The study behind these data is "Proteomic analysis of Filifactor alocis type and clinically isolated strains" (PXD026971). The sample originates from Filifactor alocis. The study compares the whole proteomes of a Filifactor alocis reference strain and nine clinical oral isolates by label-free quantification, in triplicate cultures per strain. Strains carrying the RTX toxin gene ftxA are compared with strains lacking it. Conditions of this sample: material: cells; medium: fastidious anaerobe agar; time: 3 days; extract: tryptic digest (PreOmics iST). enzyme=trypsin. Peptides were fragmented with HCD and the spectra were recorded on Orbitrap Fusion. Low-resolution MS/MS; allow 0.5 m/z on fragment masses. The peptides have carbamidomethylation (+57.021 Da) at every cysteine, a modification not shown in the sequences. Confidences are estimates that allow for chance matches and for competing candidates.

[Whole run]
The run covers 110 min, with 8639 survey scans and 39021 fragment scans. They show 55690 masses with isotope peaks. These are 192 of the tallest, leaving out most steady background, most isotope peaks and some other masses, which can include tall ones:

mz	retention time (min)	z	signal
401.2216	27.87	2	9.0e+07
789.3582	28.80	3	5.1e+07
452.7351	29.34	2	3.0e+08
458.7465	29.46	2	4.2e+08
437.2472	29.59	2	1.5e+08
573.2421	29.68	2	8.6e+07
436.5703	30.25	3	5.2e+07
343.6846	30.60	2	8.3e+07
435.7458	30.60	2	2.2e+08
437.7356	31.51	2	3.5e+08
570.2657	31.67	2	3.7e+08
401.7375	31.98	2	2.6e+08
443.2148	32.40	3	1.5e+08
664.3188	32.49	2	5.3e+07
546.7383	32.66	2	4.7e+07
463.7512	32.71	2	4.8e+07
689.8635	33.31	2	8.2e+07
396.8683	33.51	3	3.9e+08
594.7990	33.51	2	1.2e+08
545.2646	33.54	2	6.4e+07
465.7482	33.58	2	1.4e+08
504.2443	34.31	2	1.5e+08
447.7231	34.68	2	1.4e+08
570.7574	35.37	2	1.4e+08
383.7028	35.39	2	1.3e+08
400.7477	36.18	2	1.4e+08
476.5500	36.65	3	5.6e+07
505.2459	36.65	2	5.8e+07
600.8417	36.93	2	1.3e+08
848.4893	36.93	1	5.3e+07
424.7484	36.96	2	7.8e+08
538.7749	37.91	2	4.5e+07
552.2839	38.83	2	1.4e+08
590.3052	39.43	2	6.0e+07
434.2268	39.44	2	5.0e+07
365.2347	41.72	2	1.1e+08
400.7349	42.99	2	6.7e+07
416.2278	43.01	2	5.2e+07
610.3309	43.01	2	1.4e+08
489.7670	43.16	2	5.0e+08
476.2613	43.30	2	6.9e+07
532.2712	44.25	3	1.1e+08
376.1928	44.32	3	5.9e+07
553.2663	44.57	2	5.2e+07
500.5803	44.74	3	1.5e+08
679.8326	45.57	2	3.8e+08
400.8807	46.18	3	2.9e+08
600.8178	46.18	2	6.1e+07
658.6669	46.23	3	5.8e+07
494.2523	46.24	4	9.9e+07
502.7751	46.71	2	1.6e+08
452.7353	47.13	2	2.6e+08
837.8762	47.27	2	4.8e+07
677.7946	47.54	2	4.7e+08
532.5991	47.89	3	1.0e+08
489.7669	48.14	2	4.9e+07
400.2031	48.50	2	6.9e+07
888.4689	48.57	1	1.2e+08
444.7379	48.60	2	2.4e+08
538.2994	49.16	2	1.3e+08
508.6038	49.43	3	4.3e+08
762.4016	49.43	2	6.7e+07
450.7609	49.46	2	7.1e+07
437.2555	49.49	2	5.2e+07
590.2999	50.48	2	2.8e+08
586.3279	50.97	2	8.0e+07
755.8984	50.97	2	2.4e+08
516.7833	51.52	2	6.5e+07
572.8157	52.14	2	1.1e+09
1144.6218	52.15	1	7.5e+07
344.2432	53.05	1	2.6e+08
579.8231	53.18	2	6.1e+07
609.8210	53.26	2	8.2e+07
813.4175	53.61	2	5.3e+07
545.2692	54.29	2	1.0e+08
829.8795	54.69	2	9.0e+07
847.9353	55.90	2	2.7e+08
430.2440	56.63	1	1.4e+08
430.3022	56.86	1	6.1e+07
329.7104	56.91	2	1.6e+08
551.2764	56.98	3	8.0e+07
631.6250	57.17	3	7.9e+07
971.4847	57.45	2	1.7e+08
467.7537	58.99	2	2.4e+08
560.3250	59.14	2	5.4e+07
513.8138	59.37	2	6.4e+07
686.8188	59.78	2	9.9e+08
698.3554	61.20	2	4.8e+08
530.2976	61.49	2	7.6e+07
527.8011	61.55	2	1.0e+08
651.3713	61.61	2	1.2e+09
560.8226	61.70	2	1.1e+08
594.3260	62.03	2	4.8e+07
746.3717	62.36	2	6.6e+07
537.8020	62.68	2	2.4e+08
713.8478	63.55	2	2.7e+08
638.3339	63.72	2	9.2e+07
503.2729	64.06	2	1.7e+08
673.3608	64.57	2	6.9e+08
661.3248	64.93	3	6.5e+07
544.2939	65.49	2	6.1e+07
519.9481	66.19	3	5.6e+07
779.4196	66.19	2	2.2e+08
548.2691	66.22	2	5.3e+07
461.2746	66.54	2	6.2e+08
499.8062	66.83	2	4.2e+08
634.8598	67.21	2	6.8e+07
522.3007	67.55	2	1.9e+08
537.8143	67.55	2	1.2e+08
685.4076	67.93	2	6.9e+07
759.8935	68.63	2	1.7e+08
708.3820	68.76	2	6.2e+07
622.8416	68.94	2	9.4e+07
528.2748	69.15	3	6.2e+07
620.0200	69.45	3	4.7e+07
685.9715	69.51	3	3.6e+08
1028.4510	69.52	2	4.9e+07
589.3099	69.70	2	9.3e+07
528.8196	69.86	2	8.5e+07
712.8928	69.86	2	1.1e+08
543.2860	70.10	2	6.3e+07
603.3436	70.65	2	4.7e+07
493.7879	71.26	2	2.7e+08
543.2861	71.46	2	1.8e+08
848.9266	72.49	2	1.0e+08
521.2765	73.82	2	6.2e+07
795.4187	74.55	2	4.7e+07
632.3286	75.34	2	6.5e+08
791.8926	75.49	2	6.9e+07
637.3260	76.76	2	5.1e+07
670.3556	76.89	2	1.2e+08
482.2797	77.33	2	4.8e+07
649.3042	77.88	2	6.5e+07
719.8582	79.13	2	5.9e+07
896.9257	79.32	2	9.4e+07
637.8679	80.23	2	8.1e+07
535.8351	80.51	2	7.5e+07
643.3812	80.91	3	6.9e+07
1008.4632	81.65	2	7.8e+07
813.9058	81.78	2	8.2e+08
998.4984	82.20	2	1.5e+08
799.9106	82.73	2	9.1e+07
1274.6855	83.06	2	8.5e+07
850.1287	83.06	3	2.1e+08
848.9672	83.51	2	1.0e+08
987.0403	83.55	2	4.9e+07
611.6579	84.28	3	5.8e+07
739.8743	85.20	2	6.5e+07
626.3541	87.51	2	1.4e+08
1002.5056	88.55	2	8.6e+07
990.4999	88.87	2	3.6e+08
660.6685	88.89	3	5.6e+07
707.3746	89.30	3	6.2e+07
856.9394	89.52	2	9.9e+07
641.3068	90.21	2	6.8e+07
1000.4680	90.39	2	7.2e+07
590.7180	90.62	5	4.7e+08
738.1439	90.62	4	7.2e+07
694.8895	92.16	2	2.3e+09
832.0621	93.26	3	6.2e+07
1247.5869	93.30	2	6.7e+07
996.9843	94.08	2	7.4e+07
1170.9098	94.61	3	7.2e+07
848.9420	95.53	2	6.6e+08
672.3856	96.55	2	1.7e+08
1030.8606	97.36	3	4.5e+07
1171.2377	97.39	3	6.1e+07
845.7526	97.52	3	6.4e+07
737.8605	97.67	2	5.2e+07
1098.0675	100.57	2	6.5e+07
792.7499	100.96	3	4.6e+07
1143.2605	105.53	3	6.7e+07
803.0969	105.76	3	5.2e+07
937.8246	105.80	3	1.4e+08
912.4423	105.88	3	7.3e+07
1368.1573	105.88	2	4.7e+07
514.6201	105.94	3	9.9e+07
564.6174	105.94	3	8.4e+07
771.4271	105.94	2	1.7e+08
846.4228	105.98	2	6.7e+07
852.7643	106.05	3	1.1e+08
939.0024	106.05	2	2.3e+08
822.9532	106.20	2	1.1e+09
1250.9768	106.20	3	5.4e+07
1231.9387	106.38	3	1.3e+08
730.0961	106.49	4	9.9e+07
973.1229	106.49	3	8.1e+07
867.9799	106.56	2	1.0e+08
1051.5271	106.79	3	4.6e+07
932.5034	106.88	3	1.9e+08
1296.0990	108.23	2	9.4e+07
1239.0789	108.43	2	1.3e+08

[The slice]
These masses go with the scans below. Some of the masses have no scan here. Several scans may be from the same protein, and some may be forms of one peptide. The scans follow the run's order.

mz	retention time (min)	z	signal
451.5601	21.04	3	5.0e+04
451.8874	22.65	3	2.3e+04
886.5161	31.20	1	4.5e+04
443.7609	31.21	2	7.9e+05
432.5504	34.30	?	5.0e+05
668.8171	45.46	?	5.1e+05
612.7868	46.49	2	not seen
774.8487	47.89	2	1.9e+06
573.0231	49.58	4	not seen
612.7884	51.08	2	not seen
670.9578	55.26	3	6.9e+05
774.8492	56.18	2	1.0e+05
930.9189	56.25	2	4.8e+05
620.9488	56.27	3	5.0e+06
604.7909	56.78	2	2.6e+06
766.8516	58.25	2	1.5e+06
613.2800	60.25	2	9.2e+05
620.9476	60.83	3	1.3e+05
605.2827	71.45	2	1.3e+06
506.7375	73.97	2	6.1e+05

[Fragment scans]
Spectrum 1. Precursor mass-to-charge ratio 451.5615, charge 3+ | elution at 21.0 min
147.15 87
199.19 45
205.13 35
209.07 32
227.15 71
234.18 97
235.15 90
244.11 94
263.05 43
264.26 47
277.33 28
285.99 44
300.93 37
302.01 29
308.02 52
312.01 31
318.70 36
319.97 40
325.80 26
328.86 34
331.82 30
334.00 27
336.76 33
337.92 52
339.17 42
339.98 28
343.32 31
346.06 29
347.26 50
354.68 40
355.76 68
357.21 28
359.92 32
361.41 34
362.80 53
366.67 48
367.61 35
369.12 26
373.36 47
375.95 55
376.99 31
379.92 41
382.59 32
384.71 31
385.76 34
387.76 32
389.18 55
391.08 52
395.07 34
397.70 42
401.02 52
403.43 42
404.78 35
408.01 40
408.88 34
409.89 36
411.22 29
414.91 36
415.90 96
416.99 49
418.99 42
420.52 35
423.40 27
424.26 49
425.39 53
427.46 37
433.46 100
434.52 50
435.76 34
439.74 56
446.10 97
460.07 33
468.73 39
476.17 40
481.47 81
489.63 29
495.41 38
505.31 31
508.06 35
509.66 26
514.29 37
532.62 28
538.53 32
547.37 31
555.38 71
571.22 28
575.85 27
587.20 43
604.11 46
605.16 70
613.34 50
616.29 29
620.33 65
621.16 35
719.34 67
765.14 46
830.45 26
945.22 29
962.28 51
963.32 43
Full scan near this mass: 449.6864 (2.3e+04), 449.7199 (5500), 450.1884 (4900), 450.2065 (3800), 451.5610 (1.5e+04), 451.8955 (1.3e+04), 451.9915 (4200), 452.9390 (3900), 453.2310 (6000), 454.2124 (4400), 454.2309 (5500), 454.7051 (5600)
Explained peaks: 147.15: y1, 234.18: y2, 347.26: y3, 476.17: y4, 605.16: y5, 719.34: y6, 424.26: y7++, 555.38: y9++, 244.11: b2, 391.08: b3, 830.45: y7-NH3, 616.29: b5-H2O
Candidate peptides:
* KDFDKNEELSK: 0.85
* other: 0.15
Source protein: PPIC-type PPIASE domain protein (HMPREF0389_00275, D6GRR9)

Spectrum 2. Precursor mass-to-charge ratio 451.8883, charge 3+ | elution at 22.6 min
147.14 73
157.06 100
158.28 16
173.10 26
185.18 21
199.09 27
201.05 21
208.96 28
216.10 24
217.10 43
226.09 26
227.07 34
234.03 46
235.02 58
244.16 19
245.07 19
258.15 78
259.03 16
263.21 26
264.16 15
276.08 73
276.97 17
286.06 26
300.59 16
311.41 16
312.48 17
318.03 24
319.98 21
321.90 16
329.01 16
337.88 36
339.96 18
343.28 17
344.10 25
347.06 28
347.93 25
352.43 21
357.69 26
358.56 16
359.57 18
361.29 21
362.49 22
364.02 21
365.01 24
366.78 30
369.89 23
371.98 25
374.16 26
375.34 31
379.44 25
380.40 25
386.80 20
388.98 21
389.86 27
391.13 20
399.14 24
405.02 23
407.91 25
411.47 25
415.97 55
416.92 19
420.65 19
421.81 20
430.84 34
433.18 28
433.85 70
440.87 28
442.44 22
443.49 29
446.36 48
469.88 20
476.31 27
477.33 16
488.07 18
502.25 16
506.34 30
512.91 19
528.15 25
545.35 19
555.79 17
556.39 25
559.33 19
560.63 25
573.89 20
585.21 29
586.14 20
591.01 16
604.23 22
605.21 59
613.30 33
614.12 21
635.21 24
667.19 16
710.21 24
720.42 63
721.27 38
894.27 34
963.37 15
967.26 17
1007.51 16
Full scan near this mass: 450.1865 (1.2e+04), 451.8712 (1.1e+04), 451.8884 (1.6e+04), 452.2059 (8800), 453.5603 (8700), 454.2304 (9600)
Compared with scan 1, the neutral mass is about 0.98 Da heavier. The peaks in common include scan 1's b2, b3, y1, y2, y3, y4, y5 and y9++.
Explained peaks: 147.14: y1, 234.03: y2, 347.06: y3, 476.31: y4, 605.21: y5, 720.42: y6, 963.37: y8, 555.79: y9++, 613.30: y10++, 244.16: b2, 391.13: b3, 506.34: b4, 318.03: b5++, 375.34: b6++, 1007.51: b8, 226.09: b2-H2O, 430.84: b7-H2O++, 216.10: a2 or y2-H2O, 721.27: y6 isotope
Candidate peptides:
* KDFDKN[+0.9840]EELSK: 0.99
Source protein: PPIC-type PPIASE domain protein (HMPREF0389_00275, D6GRR9)

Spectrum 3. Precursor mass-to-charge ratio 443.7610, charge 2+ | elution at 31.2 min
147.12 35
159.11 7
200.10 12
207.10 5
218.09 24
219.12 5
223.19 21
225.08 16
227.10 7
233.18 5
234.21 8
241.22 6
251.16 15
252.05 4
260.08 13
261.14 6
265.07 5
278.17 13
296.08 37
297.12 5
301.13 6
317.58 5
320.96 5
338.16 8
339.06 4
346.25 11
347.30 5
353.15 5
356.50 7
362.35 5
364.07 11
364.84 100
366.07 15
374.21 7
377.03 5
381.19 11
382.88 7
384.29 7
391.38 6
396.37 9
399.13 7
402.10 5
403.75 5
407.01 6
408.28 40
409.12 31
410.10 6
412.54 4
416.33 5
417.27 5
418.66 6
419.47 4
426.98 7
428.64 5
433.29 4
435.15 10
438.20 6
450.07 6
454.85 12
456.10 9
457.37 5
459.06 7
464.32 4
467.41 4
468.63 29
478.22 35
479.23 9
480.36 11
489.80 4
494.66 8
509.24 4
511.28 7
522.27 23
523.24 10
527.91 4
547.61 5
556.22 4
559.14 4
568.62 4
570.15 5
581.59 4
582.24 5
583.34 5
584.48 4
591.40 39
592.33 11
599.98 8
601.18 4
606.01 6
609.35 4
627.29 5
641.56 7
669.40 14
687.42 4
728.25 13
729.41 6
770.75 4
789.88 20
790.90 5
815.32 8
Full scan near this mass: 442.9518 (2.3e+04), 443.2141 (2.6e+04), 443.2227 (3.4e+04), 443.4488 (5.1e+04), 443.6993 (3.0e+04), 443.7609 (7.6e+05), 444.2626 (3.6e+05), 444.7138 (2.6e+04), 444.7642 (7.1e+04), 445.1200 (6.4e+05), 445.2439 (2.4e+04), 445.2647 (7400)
Explained peaks: 147.12: y1, 218.09: y2, 478.22: y4, 591.40: y5, 728.25: y6, 364.84: y6++, 408.28: y7++, 159.11: b2, 296.08: b3, 522.27: b5, 669.40: b6, 200.10: y2-H2O, 278.17: b3-H2O, 381.19: a4, 479.23: y4 isotope, 523.24: b5 isotope, 592.33: y5 isotope, 729.41: y6 isotope
Candidate peptides:
* ASHILFAK: 0.99
Source protein: PPIC-type PPIASE domain protein (HMPREF0389_00275, D6GRR9)

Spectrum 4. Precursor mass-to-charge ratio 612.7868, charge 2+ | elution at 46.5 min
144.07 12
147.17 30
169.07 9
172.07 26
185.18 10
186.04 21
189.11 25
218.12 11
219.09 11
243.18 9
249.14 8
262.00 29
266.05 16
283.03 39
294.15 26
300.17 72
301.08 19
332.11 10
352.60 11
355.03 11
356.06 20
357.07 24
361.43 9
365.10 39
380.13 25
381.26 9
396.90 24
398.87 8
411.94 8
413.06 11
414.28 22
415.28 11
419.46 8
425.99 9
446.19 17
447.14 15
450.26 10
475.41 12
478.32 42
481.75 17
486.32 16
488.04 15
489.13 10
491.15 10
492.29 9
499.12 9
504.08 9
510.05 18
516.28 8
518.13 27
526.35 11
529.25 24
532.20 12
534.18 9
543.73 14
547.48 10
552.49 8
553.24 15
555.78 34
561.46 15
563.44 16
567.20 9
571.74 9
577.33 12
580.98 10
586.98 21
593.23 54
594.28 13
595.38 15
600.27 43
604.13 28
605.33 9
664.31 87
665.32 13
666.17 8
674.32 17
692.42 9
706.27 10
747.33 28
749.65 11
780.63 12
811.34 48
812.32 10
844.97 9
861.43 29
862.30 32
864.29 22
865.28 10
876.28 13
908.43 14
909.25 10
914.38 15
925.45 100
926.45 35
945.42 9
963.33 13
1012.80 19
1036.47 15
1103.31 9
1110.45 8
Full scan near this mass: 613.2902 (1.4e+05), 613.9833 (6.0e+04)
Explained peaks: 147.17: y1, 294.15: y2, 365.10: y3, 478.32: y4, 593.23: y5, 664.31: y6, 811.34: y7, 925.45: y8, 1110.45: y10, 555.78: y10++, 172.07: b2, 300.17: b3, 414.28: b4, 747.33: b7, 908.43: y8-NH3, 1036.47: y9-NH3, 283.03: b3-NH3, 914.38: b9-NH3, 144.07: a2, 594.28: y5 isotope, 665.32: y6 isotope, 812.32: y7 isotope, 926.45: y8 isotope
Candidate peptides:
* NGQNFADLAM[+15.9949]K: 0.99
Source protein: PPIC-type PPIASE domain protein (HMPREF0389_00275, D6GRR9)

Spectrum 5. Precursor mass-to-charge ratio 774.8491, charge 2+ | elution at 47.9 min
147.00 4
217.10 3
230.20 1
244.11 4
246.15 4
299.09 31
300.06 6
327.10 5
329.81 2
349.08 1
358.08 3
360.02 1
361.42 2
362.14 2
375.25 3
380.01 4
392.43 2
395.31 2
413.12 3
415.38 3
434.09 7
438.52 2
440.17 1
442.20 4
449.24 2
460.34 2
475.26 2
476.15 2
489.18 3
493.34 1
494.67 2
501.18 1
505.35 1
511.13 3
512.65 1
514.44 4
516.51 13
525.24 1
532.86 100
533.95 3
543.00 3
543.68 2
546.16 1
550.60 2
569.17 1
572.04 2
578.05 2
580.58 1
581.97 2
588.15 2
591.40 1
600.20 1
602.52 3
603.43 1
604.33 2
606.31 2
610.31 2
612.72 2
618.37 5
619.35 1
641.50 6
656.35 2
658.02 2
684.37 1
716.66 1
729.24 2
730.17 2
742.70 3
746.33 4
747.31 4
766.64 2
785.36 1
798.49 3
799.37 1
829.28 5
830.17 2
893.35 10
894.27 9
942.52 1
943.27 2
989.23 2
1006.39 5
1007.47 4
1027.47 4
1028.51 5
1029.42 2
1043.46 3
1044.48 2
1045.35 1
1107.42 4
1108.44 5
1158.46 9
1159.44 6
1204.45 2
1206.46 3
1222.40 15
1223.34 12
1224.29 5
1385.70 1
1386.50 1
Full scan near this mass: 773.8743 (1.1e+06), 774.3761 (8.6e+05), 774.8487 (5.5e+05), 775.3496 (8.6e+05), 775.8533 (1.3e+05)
Explained peaks: 147.00: y1, 246.15: y2, 375.25: y3, 489.18: y4, 618.37: y5, 746.33: y6, 893.35: y7, 1006.39: y8, 1107.42: y9, 1222.40: y10, 327.10: b2, 442.20: b3, 358.08: y3-NH3, 1204.45: y10-H2O, 1043.46: b8-NH3, 299.09: a2, 619.35: y5 isotope, 1044.48: b8-NH3 isotope, 1223.34: y10 isotope
Candidate peptides:
* YYDTLM[+15.9949]QENEVK: 0.99
Source protein: PPIC-type PPIASE domain protein (HMPREF0389_00275, D6GRR9)

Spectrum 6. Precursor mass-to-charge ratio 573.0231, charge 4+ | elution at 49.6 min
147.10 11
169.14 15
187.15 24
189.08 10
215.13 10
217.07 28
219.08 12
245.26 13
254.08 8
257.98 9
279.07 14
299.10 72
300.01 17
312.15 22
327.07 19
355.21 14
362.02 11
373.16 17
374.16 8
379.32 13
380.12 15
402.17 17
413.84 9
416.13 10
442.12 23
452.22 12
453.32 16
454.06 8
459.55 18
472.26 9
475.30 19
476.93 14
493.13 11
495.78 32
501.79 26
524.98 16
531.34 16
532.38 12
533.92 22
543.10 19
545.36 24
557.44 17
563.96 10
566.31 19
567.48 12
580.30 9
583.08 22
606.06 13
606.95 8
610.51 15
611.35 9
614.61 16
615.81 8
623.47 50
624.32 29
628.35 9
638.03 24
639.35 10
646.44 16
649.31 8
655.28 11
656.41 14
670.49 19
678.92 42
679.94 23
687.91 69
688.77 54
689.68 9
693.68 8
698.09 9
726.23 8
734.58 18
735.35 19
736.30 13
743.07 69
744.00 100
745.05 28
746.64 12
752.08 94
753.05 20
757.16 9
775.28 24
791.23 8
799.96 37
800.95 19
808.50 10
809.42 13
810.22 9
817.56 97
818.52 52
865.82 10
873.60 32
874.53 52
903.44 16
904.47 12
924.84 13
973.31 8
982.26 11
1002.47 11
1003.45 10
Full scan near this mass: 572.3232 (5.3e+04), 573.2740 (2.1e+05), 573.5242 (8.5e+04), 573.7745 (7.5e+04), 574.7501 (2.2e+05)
Against scan 5, the neutral mass is about 740.38 Da heavier. The peaks in common include scan 5's b2, b3 and y1.
Explained peaks: 147.10: y1, 402.17: y3, 531.34: y4, 646.44: y5, 775.28: y6, 903.44: y7, 1002.47: y8, 566.31: y9++, 623.47: y10++, 687.91: y11++, 752.08: y12++, 817.56: y13++, 982.26: y16++, 327.07: b2, 442.12: b3, 543.10: b4, 656.41: b5, 299.10: a2, 628.35: y5-H2O or a5
Candidate peptides:
* YYDTLMQENEVKEDEVRK: 0.99
Source protein: PPIC-type PPIASE domain protein (HMPREF0389_00275, D6GRR9)

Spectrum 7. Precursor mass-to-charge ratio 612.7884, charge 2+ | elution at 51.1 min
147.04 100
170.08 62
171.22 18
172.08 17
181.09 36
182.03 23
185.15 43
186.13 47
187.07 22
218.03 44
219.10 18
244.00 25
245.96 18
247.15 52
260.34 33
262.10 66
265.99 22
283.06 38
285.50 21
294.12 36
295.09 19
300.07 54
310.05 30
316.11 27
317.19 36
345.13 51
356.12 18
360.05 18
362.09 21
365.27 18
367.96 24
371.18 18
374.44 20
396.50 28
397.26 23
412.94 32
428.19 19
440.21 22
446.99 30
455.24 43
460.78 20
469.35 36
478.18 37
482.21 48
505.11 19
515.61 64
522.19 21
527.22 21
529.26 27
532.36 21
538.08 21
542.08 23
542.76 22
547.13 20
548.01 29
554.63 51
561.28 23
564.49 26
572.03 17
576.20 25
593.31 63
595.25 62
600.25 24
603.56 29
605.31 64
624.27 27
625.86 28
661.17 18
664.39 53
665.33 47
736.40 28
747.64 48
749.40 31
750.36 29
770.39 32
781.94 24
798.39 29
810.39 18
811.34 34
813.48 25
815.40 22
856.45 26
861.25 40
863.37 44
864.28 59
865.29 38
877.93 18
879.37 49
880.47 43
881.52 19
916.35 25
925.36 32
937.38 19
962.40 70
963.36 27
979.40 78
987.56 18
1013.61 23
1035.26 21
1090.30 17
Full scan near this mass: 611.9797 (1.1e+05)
The same precursor as scan 4, but 5 min later. Recurring here: that scan's y1, y2, y3, y4, y5, y6, y7 and y8.
Explained peaks: 147.04: y1, 294.12: y2, 365.27: y3, 478.18: y4, 593.31: y5, 664.39: y6, 811.34: y7, 925.36: y8, 527.22: y9++, 300.07: b3, 561.28: b5
Candidate peptides:
* NGQNFADLAM[+15.9949]K: 0.99
Source protein: PPIC-type PPIASE domain protein (HMPREF0389_00275, D6GRR9)

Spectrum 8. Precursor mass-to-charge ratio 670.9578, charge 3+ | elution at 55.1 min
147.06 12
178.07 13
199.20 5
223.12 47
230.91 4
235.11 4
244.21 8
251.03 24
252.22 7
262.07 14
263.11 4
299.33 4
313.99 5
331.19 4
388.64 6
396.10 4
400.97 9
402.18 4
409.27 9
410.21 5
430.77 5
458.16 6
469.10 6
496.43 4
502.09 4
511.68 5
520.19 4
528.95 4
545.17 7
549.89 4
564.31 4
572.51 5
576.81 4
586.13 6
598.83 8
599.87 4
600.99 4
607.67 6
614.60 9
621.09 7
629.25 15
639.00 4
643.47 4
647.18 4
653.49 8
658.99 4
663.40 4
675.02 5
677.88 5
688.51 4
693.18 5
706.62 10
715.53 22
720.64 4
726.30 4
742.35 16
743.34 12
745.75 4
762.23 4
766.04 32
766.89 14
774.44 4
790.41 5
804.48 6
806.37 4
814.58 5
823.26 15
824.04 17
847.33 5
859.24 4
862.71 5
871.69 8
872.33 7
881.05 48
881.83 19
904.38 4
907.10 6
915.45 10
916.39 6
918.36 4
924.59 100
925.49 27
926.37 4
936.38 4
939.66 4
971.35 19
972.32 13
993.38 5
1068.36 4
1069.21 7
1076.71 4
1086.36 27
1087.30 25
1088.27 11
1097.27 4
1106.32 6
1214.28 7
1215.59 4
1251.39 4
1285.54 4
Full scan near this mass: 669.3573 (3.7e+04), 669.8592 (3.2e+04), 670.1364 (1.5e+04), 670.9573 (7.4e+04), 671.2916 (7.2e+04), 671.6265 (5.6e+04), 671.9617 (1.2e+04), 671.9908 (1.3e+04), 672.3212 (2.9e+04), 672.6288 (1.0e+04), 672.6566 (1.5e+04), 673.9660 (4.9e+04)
Explained peaks: 147.06: y1, 262.07: y2, 409.27: y3, 629.25: y5, 742.35: y6, 971.35: y9, 1086.36: y10, 1285.54: y12, 715.53: y14++, 766.04: y15++, 823.26: y16++, 881.05: y17++, 924.59: y18++, 251.03: b2, 726.30: b7, 915.45: y18-H2O++, 1251.39: b13-H2O, 223.12: a2, 972.32: y9 isotope
Candidate peptides:
* YSDDTGSAKN[+0.9840]GGDLGYFDK: 0.35
* other: 0.65
Source protein: PPIC-type PPIASE domain protein (HMPREF0389_00275, D6GRR9), if the peptide is right

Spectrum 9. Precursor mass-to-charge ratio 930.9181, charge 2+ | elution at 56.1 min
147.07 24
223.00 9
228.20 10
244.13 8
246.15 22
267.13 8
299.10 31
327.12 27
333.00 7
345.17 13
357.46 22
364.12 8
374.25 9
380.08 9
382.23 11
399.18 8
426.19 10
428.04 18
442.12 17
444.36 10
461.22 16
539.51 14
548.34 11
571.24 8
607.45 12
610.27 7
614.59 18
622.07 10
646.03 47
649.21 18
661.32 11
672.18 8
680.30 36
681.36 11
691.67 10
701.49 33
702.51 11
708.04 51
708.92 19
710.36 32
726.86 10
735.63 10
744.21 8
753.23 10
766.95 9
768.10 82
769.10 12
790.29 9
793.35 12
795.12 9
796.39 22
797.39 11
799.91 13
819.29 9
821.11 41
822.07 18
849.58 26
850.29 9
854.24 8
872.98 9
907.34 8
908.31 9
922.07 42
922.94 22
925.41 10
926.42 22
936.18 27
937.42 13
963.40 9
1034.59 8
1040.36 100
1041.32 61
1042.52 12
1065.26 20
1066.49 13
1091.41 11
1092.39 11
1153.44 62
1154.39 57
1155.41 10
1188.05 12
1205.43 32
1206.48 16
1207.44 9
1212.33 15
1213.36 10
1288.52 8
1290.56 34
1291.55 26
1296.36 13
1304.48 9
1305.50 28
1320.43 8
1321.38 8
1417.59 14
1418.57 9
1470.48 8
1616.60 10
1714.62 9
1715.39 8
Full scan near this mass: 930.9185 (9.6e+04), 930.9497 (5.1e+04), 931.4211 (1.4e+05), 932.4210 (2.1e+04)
Explained peaks: 147.07: y1, 246.15: y2, 374.25: y3, 461.22: y4, 548.34: y5, 649.21: y6, 796.39: y7, 925.41: y8, 1040.36: y9, 1153.44: y10, 1290.56: y11, 646.03: y11++, 710.36: y12++, 768.10: y13++, 327.12: b2, 442.12: b3, 571.24: b4, 708.04: b5, 821.11: b6, 936.18: b7, 1065.26: b8, 1212.33: b9, 1714.62: b14, 907.34: y8-H2O, 299.10: a2, 793.35: a6, 908.31: y8-NH3 or a7, 922.07: parent-H2O++, 708.92: b5 isotope, 797.39: y7 isotope, 822.07: b6 isotope, 1041.32: y9 isotope, 1154.39: y10 isotope, 1213.36: b9 isotope, 1291.55: y11 isotope
Candidate peptides:
* YYDEHIDEFTSSQVK: 0.99
Source protein: PPIC-type PPIASE domain protein (HMPREF0389_00275, D6GRR9)

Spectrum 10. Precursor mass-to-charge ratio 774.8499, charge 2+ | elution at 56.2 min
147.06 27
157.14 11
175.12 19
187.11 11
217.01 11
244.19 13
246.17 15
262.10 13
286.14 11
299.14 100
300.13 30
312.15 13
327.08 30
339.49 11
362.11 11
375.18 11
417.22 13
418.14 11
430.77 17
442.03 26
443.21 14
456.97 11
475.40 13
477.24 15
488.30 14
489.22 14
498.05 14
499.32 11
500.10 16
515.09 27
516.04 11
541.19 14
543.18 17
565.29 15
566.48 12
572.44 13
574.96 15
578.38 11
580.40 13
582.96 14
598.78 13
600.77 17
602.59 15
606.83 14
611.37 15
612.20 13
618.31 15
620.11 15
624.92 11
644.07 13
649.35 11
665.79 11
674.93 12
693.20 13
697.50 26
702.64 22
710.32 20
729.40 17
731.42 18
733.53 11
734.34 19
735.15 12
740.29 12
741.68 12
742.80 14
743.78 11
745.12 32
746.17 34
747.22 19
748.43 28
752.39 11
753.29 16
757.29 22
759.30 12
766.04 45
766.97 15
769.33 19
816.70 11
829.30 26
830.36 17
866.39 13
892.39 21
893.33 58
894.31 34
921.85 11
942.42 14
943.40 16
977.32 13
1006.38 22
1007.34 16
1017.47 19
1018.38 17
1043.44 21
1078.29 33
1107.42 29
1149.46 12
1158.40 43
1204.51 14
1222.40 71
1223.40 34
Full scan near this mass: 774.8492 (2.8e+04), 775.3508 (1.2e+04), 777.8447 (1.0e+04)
The same precursor as scan 5, but 8 min later. Shared peaks include that scan's y3, y4, y5, y6, y7, y8, y9 and y10.
Explained peaks: 147.06: y1, 246.17: y2, 375.18: y3, 489.22: y4, 618.31: y5, 746.17: y6, 893.33: y7, 1006.38: y8, 1107.42: y9, 1222.40: y10, 693.20: y11++, 327.08: b2, 442.03: b3, 543.18: b4, 299.14: a2, 515.09: a4, 766.04: parent-H2O++, 747.22: y6 isotope, 894.31: y7 isotope, 1007.34: y8 isotope, 1223.40: y10 isotope
Candidate peptides:
* YYDTLM[+15.9949]QENEVK: 0.99
Source protein: PPIC-type PPIASE domain protein (HMPREF0389_00275, D6GRR9)

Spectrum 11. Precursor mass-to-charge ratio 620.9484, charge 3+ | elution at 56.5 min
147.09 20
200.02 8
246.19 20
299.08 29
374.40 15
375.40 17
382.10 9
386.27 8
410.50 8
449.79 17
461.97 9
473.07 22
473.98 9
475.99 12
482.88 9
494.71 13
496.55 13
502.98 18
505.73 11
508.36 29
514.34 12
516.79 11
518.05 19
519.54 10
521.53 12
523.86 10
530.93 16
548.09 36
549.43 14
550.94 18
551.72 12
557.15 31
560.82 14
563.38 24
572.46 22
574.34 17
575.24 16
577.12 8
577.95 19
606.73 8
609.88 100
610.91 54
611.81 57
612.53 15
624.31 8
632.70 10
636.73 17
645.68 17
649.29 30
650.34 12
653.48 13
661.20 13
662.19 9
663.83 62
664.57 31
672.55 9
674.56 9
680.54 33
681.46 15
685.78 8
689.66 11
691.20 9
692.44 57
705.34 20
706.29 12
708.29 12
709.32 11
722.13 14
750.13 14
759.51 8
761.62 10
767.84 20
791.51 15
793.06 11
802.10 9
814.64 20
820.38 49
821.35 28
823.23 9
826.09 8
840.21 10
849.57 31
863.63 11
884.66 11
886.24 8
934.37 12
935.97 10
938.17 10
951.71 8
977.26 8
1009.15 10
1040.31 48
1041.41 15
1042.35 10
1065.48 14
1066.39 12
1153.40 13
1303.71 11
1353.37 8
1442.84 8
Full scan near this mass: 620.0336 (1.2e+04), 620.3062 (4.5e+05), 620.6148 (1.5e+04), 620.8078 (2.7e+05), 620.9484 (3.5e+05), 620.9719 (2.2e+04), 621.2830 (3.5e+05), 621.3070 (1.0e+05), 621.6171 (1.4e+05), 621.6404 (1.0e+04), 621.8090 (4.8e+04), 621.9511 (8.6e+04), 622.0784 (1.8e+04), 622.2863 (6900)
The same neutral mass as scan 9, at another charge and at about the same time. The peaks in common include scan 9's b5, b8, y1, y2, y5, y6, y9 and y13++.
Explained peaks: 147.09: y1, 246.19: y2, 548.09: y5, 649.29: y6, 1040.31: y9, 767.84: y13++, 849.57: y14++, 708.29: b5, 1065.48: b8, 606.73: b9++, 299.08: a2, 650.34: y6 isotope, 1041.41: y9 isotope
Candidate peptides:
* YYDEHIDEFTSSQVK: 0.99
Source protein: PPIC-type PPIASE domain protein (HMPREF0389_00275, D6GRR9)

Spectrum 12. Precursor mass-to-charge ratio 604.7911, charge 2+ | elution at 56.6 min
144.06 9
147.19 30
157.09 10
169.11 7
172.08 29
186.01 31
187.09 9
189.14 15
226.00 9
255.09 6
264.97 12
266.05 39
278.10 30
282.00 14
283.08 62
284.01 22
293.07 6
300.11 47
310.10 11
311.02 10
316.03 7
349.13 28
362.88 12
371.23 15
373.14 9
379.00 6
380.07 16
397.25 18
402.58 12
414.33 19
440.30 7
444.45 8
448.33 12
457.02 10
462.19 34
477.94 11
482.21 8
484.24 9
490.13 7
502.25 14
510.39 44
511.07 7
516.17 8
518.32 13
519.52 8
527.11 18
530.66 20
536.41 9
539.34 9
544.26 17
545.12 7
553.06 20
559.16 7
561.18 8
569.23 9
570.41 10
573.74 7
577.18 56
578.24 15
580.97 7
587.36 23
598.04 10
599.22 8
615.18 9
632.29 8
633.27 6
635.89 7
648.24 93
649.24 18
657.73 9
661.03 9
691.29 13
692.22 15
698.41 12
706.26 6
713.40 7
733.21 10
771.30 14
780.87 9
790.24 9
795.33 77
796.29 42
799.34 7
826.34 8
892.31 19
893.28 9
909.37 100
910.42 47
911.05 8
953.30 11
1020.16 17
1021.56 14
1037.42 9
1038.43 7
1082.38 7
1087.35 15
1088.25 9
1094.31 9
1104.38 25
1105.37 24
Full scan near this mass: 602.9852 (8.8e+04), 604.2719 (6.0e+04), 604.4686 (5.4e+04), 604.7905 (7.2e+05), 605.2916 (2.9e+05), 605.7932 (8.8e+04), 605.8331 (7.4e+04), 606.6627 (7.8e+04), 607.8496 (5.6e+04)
Against scan 4, this peptide measures about 15.99 Da lighter. Shared peaks include scan 4's b2, b3 and y1. Moved by the same mass: that scan's y2 to 278.10, y3 to 349.13, y4 to 462.19, y5 to 577.18, y6 to 648.24.
Explained peaks: 147.19: y1, 278.10: y2, 349.13: y3, 462.19: y4, 577.18: y5, 648.24: y6, 795.33: y7, 909.37: y8, 1037.42: y9, 172.08: b2, 300.11: b3, 561.18: b5, 632.29: b6, 559.16: y5-H2O, 510.39: y9-H2O++, 282.00: b3-H2O, 283.08: b3-NH3, 615.18: b6-NH3, 144.06: a2, 578.24: y5 isotope, 649.24: y6 isotope, 796.29: y7 isotope, 910.42: y8 isotope, 1038.43: y9 isotope
Candidate peptides:
* NGQNFADLAMK: 0.99
Source protein: PPIC-type PPIASE domain protein (HMPREF0389_00275, D6GRR9)

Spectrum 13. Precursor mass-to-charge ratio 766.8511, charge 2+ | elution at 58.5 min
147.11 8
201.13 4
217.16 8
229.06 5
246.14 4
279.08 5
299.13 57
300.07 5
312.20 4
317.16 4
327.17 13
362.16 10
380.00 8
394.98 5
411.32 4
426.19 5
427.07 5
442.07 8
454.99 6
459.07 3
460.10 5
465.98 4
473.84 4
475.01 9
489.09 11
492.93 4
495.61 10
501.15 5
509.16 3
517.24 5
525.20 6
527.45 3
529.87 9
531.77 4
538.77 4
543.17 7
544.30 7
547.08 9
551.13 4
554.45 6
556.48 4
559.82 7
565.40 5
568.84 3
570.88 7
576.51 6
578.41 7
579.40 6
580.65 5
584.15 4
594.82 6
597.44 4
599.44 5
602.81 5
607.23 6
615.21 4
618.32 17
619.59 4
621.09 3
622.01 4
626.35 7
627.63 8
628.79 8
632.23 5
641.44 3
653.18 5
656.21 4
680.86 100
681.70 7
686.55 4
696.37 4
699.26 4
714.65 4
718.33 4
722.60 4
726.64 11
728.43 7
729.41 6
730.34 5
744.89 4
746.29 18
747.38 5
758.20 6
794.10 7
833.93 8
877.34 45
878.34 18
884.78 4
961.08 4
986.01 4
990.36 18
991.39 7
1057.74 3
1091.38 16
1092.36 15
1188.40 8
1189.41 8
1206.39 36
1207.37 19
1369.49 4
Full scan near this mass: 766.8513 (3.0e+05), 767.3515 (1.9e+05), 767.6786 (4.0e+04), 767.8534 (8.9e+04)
Relative to scan 5, the neutral mass is about 16.00 Da lighter. Recurring here: scan 5's b2, b3, y1, y2, y4, y5 and y6. Shifted by that mass: scan 5's y7 to 877.34, y8 to 990.36, y9 to 1091.38, y10 to 1206.39.
Explained peaks: 147.11: y1, 246.14: y2, 489.09: y4, 618.32: y5, 746.29: y6, 877.34: y7, 990.36: y8, 495.61: y8++, 1091.38: y9, 1206.39: y10, 327.17: b2, 442.07: b3, 543.17: b4, 656.21: b5, 229.06: y2-NH3, 1188.40: y10-H2O, 525.20: b4-H2O, 299.13: a2, 747.38: y6 isotope, 878.34: y7 isotope, 991.39: y8 isotope, 1207.37: y10 isotope
Candidate peptides:
* YYDTLMQENEVK: 0.99
Source protein: PPIC-type PPIASE domain protein (HMPREF0389_00275, D6GRR9)

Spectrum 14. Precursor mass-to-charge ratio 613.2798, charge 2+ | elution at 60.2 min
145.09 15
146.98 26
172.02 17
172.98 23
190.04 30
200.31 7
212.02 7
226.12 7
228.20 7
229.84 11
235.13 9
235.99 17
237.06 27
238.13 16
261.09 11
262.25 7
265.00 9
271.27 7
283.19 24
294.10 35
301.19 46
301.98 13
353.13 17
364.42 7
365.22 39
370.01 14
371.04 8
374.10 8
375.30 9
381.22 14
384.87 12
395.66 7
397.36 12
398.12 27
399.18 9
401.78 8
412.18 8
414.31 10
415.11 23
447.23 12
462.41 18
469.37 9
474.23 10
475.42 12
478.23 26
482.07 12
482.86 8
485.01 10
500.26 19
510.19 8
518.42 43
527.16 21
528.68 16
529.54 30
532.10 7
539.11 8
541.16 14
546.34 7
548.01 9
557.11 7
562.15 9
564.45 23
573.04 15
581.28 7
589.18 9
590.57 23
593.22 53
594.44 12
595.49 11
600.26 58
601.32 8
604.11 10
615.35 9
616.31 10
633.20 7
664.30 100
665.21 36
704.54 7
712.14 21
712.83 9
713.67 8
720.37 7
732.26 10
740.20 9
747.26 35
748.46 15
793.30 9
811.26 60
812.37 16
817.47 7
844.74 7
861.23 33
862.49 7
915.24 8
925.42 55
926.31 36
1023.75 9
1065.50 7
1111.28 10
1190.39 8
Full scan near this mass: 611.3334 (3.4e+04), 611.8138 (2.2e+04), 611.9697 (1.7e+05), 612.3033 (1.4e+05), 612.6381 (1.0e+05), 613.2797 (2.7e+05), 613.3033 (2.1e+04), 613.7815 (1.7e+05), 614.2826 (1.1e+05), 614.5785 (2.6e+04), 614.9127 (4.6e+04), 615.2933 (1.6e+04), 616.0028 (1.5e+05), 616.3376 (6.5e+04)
Relative to scan 7, this peptide measures about 0.98 Da heavier. Recurring here: scan 7's y2, y3, y4, y5, y6, y7, y8 and y9++.
Explained peaks: 146.98: y1, 294.10: y2, 365.22: y3, 478.23: y4, 593.22: y5, 664.30: y6, 811.26: y7, 925.42: y8, 527.16: y9++, 172.98: b2, 301.19: b3, 415.11: b4, 562.15: b5, 633.20: b6, 861.23: b8, 793.30: y7-H2O, 398.12: b4-NH3, 145.09: a2, 604.11: parent-H2O++, 399.18: b4-NH3 isotope, 665.21: y6 isotope, 812.37: y7 isotope, 926.31: y8 isotope
Candidate peptides:
* N[+0.9840]GQNFADLAM[+15.9949]K: 0.98
Source protein: PPIC-type PPIASE domain protein (HMPREF0389_00275, D6GRR9)

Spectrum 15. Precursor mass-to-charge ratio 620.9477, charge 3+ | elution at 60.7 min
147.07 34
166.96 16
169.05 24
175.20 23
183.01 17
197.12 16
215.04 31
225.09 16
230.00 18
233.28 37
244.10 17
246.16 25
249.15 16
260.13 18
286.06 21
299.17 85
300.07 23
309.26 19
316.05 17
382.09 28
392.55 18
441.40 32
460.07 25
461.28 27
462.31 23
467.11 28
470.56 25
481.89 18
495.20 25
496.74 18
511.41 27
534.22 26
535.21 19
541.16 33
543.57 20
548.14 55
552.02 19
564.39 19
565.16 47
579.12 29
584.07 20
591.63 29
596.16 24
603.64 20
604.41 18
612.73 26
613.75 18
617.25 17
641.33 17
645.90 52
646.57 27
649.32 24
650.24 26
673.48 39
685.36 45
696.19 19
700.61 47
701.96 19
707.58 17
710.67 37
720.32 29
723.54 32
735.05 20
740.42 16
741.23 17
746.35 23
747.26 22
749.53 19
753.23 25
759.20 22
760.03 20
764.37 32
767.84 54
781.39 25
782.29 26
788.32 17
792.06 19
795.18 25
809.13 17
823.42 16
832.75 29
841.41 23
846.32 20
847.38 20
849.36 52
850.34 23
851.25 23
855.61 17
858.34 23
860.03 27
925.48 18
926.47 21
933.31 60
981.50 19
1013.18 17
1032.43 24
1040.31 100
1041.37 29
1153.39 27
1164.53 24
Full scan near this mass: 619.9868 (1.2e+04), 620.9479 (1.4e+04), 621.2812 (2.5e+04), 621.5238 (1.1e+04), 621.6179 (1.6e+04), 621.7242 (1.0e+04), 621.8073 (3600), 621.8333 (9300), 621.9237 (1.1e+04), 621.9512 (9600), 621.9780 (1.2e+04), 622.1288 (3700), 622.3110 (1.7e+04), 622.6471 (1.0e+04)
The same neutral mass as scan 9, at another charge, but 5 min later. The peaks in common include scan 9's y5, y6, y8, y9, y10, y11++, y12++ and y13++.
Explained peaks: 147.07: y1, 246.16: y2, 461.28: y4, 548.14: y5, 649.32: y6, 925.48: y8, 1040.31: y9, 1153.39: y10, 645.90: y11++, 710.67: y12++, 767.84: y13++, 849.36: y14++, 700.61: b11++, 299.17: a2, 1041.37: y9 isotope
Candidate peptides:
* YYDEHIDEFTSSQVK: 0.99
Source protein: PPIC-type PPIASE domain protein (HMPREF0389_00275, D6GRR9)

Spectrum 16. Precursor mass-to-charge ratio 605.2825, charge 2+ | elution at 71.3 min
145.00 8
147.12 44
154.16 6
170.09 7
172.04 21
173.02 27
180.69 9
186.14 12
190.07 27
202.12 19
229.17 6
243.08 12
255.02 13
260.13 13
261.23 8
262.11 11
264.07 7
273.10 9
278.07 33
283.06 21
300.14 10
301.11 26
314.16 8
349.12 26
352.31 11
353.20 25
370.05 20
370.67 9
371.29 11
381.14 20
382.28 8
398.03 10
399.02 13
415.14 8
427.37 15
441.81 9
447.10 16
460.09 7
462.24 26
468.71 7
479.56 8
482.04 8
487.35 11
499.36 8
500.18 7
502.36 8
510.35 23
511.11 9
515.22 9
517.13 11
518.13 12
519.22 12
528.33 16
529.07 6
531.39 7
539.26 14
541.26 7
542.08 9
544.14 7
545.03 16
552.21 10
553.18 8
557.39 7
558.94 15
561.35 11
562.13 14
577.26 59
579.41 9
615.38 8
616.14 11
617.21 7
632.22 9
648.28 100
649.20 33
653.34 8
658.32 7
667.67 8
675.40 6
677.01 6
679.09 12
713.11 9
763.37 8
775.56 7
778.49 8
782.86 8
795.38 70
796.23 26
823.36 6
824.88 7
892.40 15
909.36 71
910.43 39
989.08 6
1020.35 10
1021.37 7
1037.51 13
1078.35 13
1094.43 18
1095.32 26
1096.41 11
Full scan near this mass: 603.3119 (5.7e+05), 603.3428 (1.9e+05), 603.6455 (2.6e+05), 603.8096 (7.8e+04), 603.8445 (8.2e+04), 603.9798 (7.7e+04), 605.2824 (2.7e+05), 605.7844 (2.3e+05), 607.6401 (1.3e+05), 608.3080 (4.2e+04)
Relative to scan 12, this peptide measures about 0.98 Da heavier. The peaks in common include scan 12's y2, y3, y4, y5, y6, y7, y8 and y9.
Explained peaks: 147.12: y1, 278.07: y2, 349.12: y3, 462.24: y4, 577.26: y5, 648.28: y6, 795.38: y7, 909.36: y8, 1037.51: y9, 519.22: y9++, 1094.43: y10, 173.02: b2, 301.11: b3, 415.14: b4, 562.13: b5, 260.13: y2-H2O, 892.40: y8-NH3, 283.06: b3-H2O, 544.14: b5-H2O, 145.00: a2, 273.10: a3, 649.20: y6 isotope, 796.23: y7 isotope, 910.43: y8 isotope
Candidate peptides:
* N[+0.9840]GQNFADLAMK: 0.90
* NGQN[+0.9840]FADLAMK: 0.05
Same sequence; the site is what is uncertain.
Source protein: PPIC-type PPIASE domain protein (HMPREF0389_00275, D6GRR9)

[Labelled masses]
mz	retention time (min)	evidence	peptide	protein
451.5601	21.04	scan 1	KDFDKNEELSK	PPIC-type PPIASE domain protein (D6GRR9)
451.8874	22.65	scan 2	KDFDKN[+0.9840]EELSK	PPIC-type PPIASE domain protein (D6GRR9)
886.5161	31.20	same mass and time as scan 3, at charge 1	ASHILFAK	PPIC-type PPIASE domain protein (D6GRR9)
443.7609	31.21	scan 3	ASHILFAK	PPIC-type PPIASE domain protein (D6GRR9)
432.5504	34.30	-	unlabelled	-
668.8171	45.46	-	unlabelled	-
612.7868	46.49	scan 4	NGQNFADLAM[+15.9949]K	PPIC-type PPIASE domain protein (D6GRR9)
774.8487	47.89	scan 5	YYDTLM[+15.9949]QENEVK	PPIC-type PPIASE domain protein (D6GRR9)
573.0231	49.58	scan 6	YYDTLMQENEVKEDEVRK	PPIC-type PPIASE domain protein (D6GRR9)
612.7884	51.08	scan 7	NGQNFADLAM[+15.9949]K	PPIC-type PPIASE domain protein (D6GRR9)
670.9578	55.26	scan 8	YSDDTGSAKN[+0.9840]GGDLGYFDK (only a guess)	PPIC-type PPIASE domain protein (D6GRR9), if the peptide is right
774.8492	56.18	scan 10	YYDTLM[+15.9949]QENEVK	PPIC-type PPIASE domain protein (D6GRR9)
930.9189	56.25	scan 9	YYDEHIDEFTSSQVK	PPIC-type PPIASE domain protein (D6GRR9)
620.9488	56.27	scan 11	YYDEHIDEFTSSQVK	PPIC-type PPIASE domain protein (D6GRR9)
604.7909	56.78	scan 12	NGQNFADLAMK	PPIC-type PPIASE domain protein (D6GRR9)
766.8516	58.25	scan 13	YYDTLMQENEVK	PPIC-type PPIASE domain protein (D6GRR9)
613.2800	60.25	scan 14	N[+0.9840]GQNFADLAM[+15.9949]K	PPIC-type PPIASE domain protein (D6GRR9)
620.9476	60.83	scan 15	YYDEHIDEFTSSQVK	PPIC-type PPIASE domain protein (D6GRR9)
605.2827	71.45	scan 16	N[+0.9840]GQNFADLAMK (site uncertain)	PPIC-type PPIASE domain protein (D6GRR9)
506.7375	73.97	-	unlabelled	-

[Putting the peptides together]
- Scans 1, 2, 3, 4, 5, 6, 7, 9, 10, 11, 12, 13, 14, 15 and 16: 6 peptides of PPIC-type PPIASE domain protein (HMPREF0389_00275, D6GRR9). These scans cover residues 149-200 and 219-229 of its 365 residues. Scan 8 may belong here too.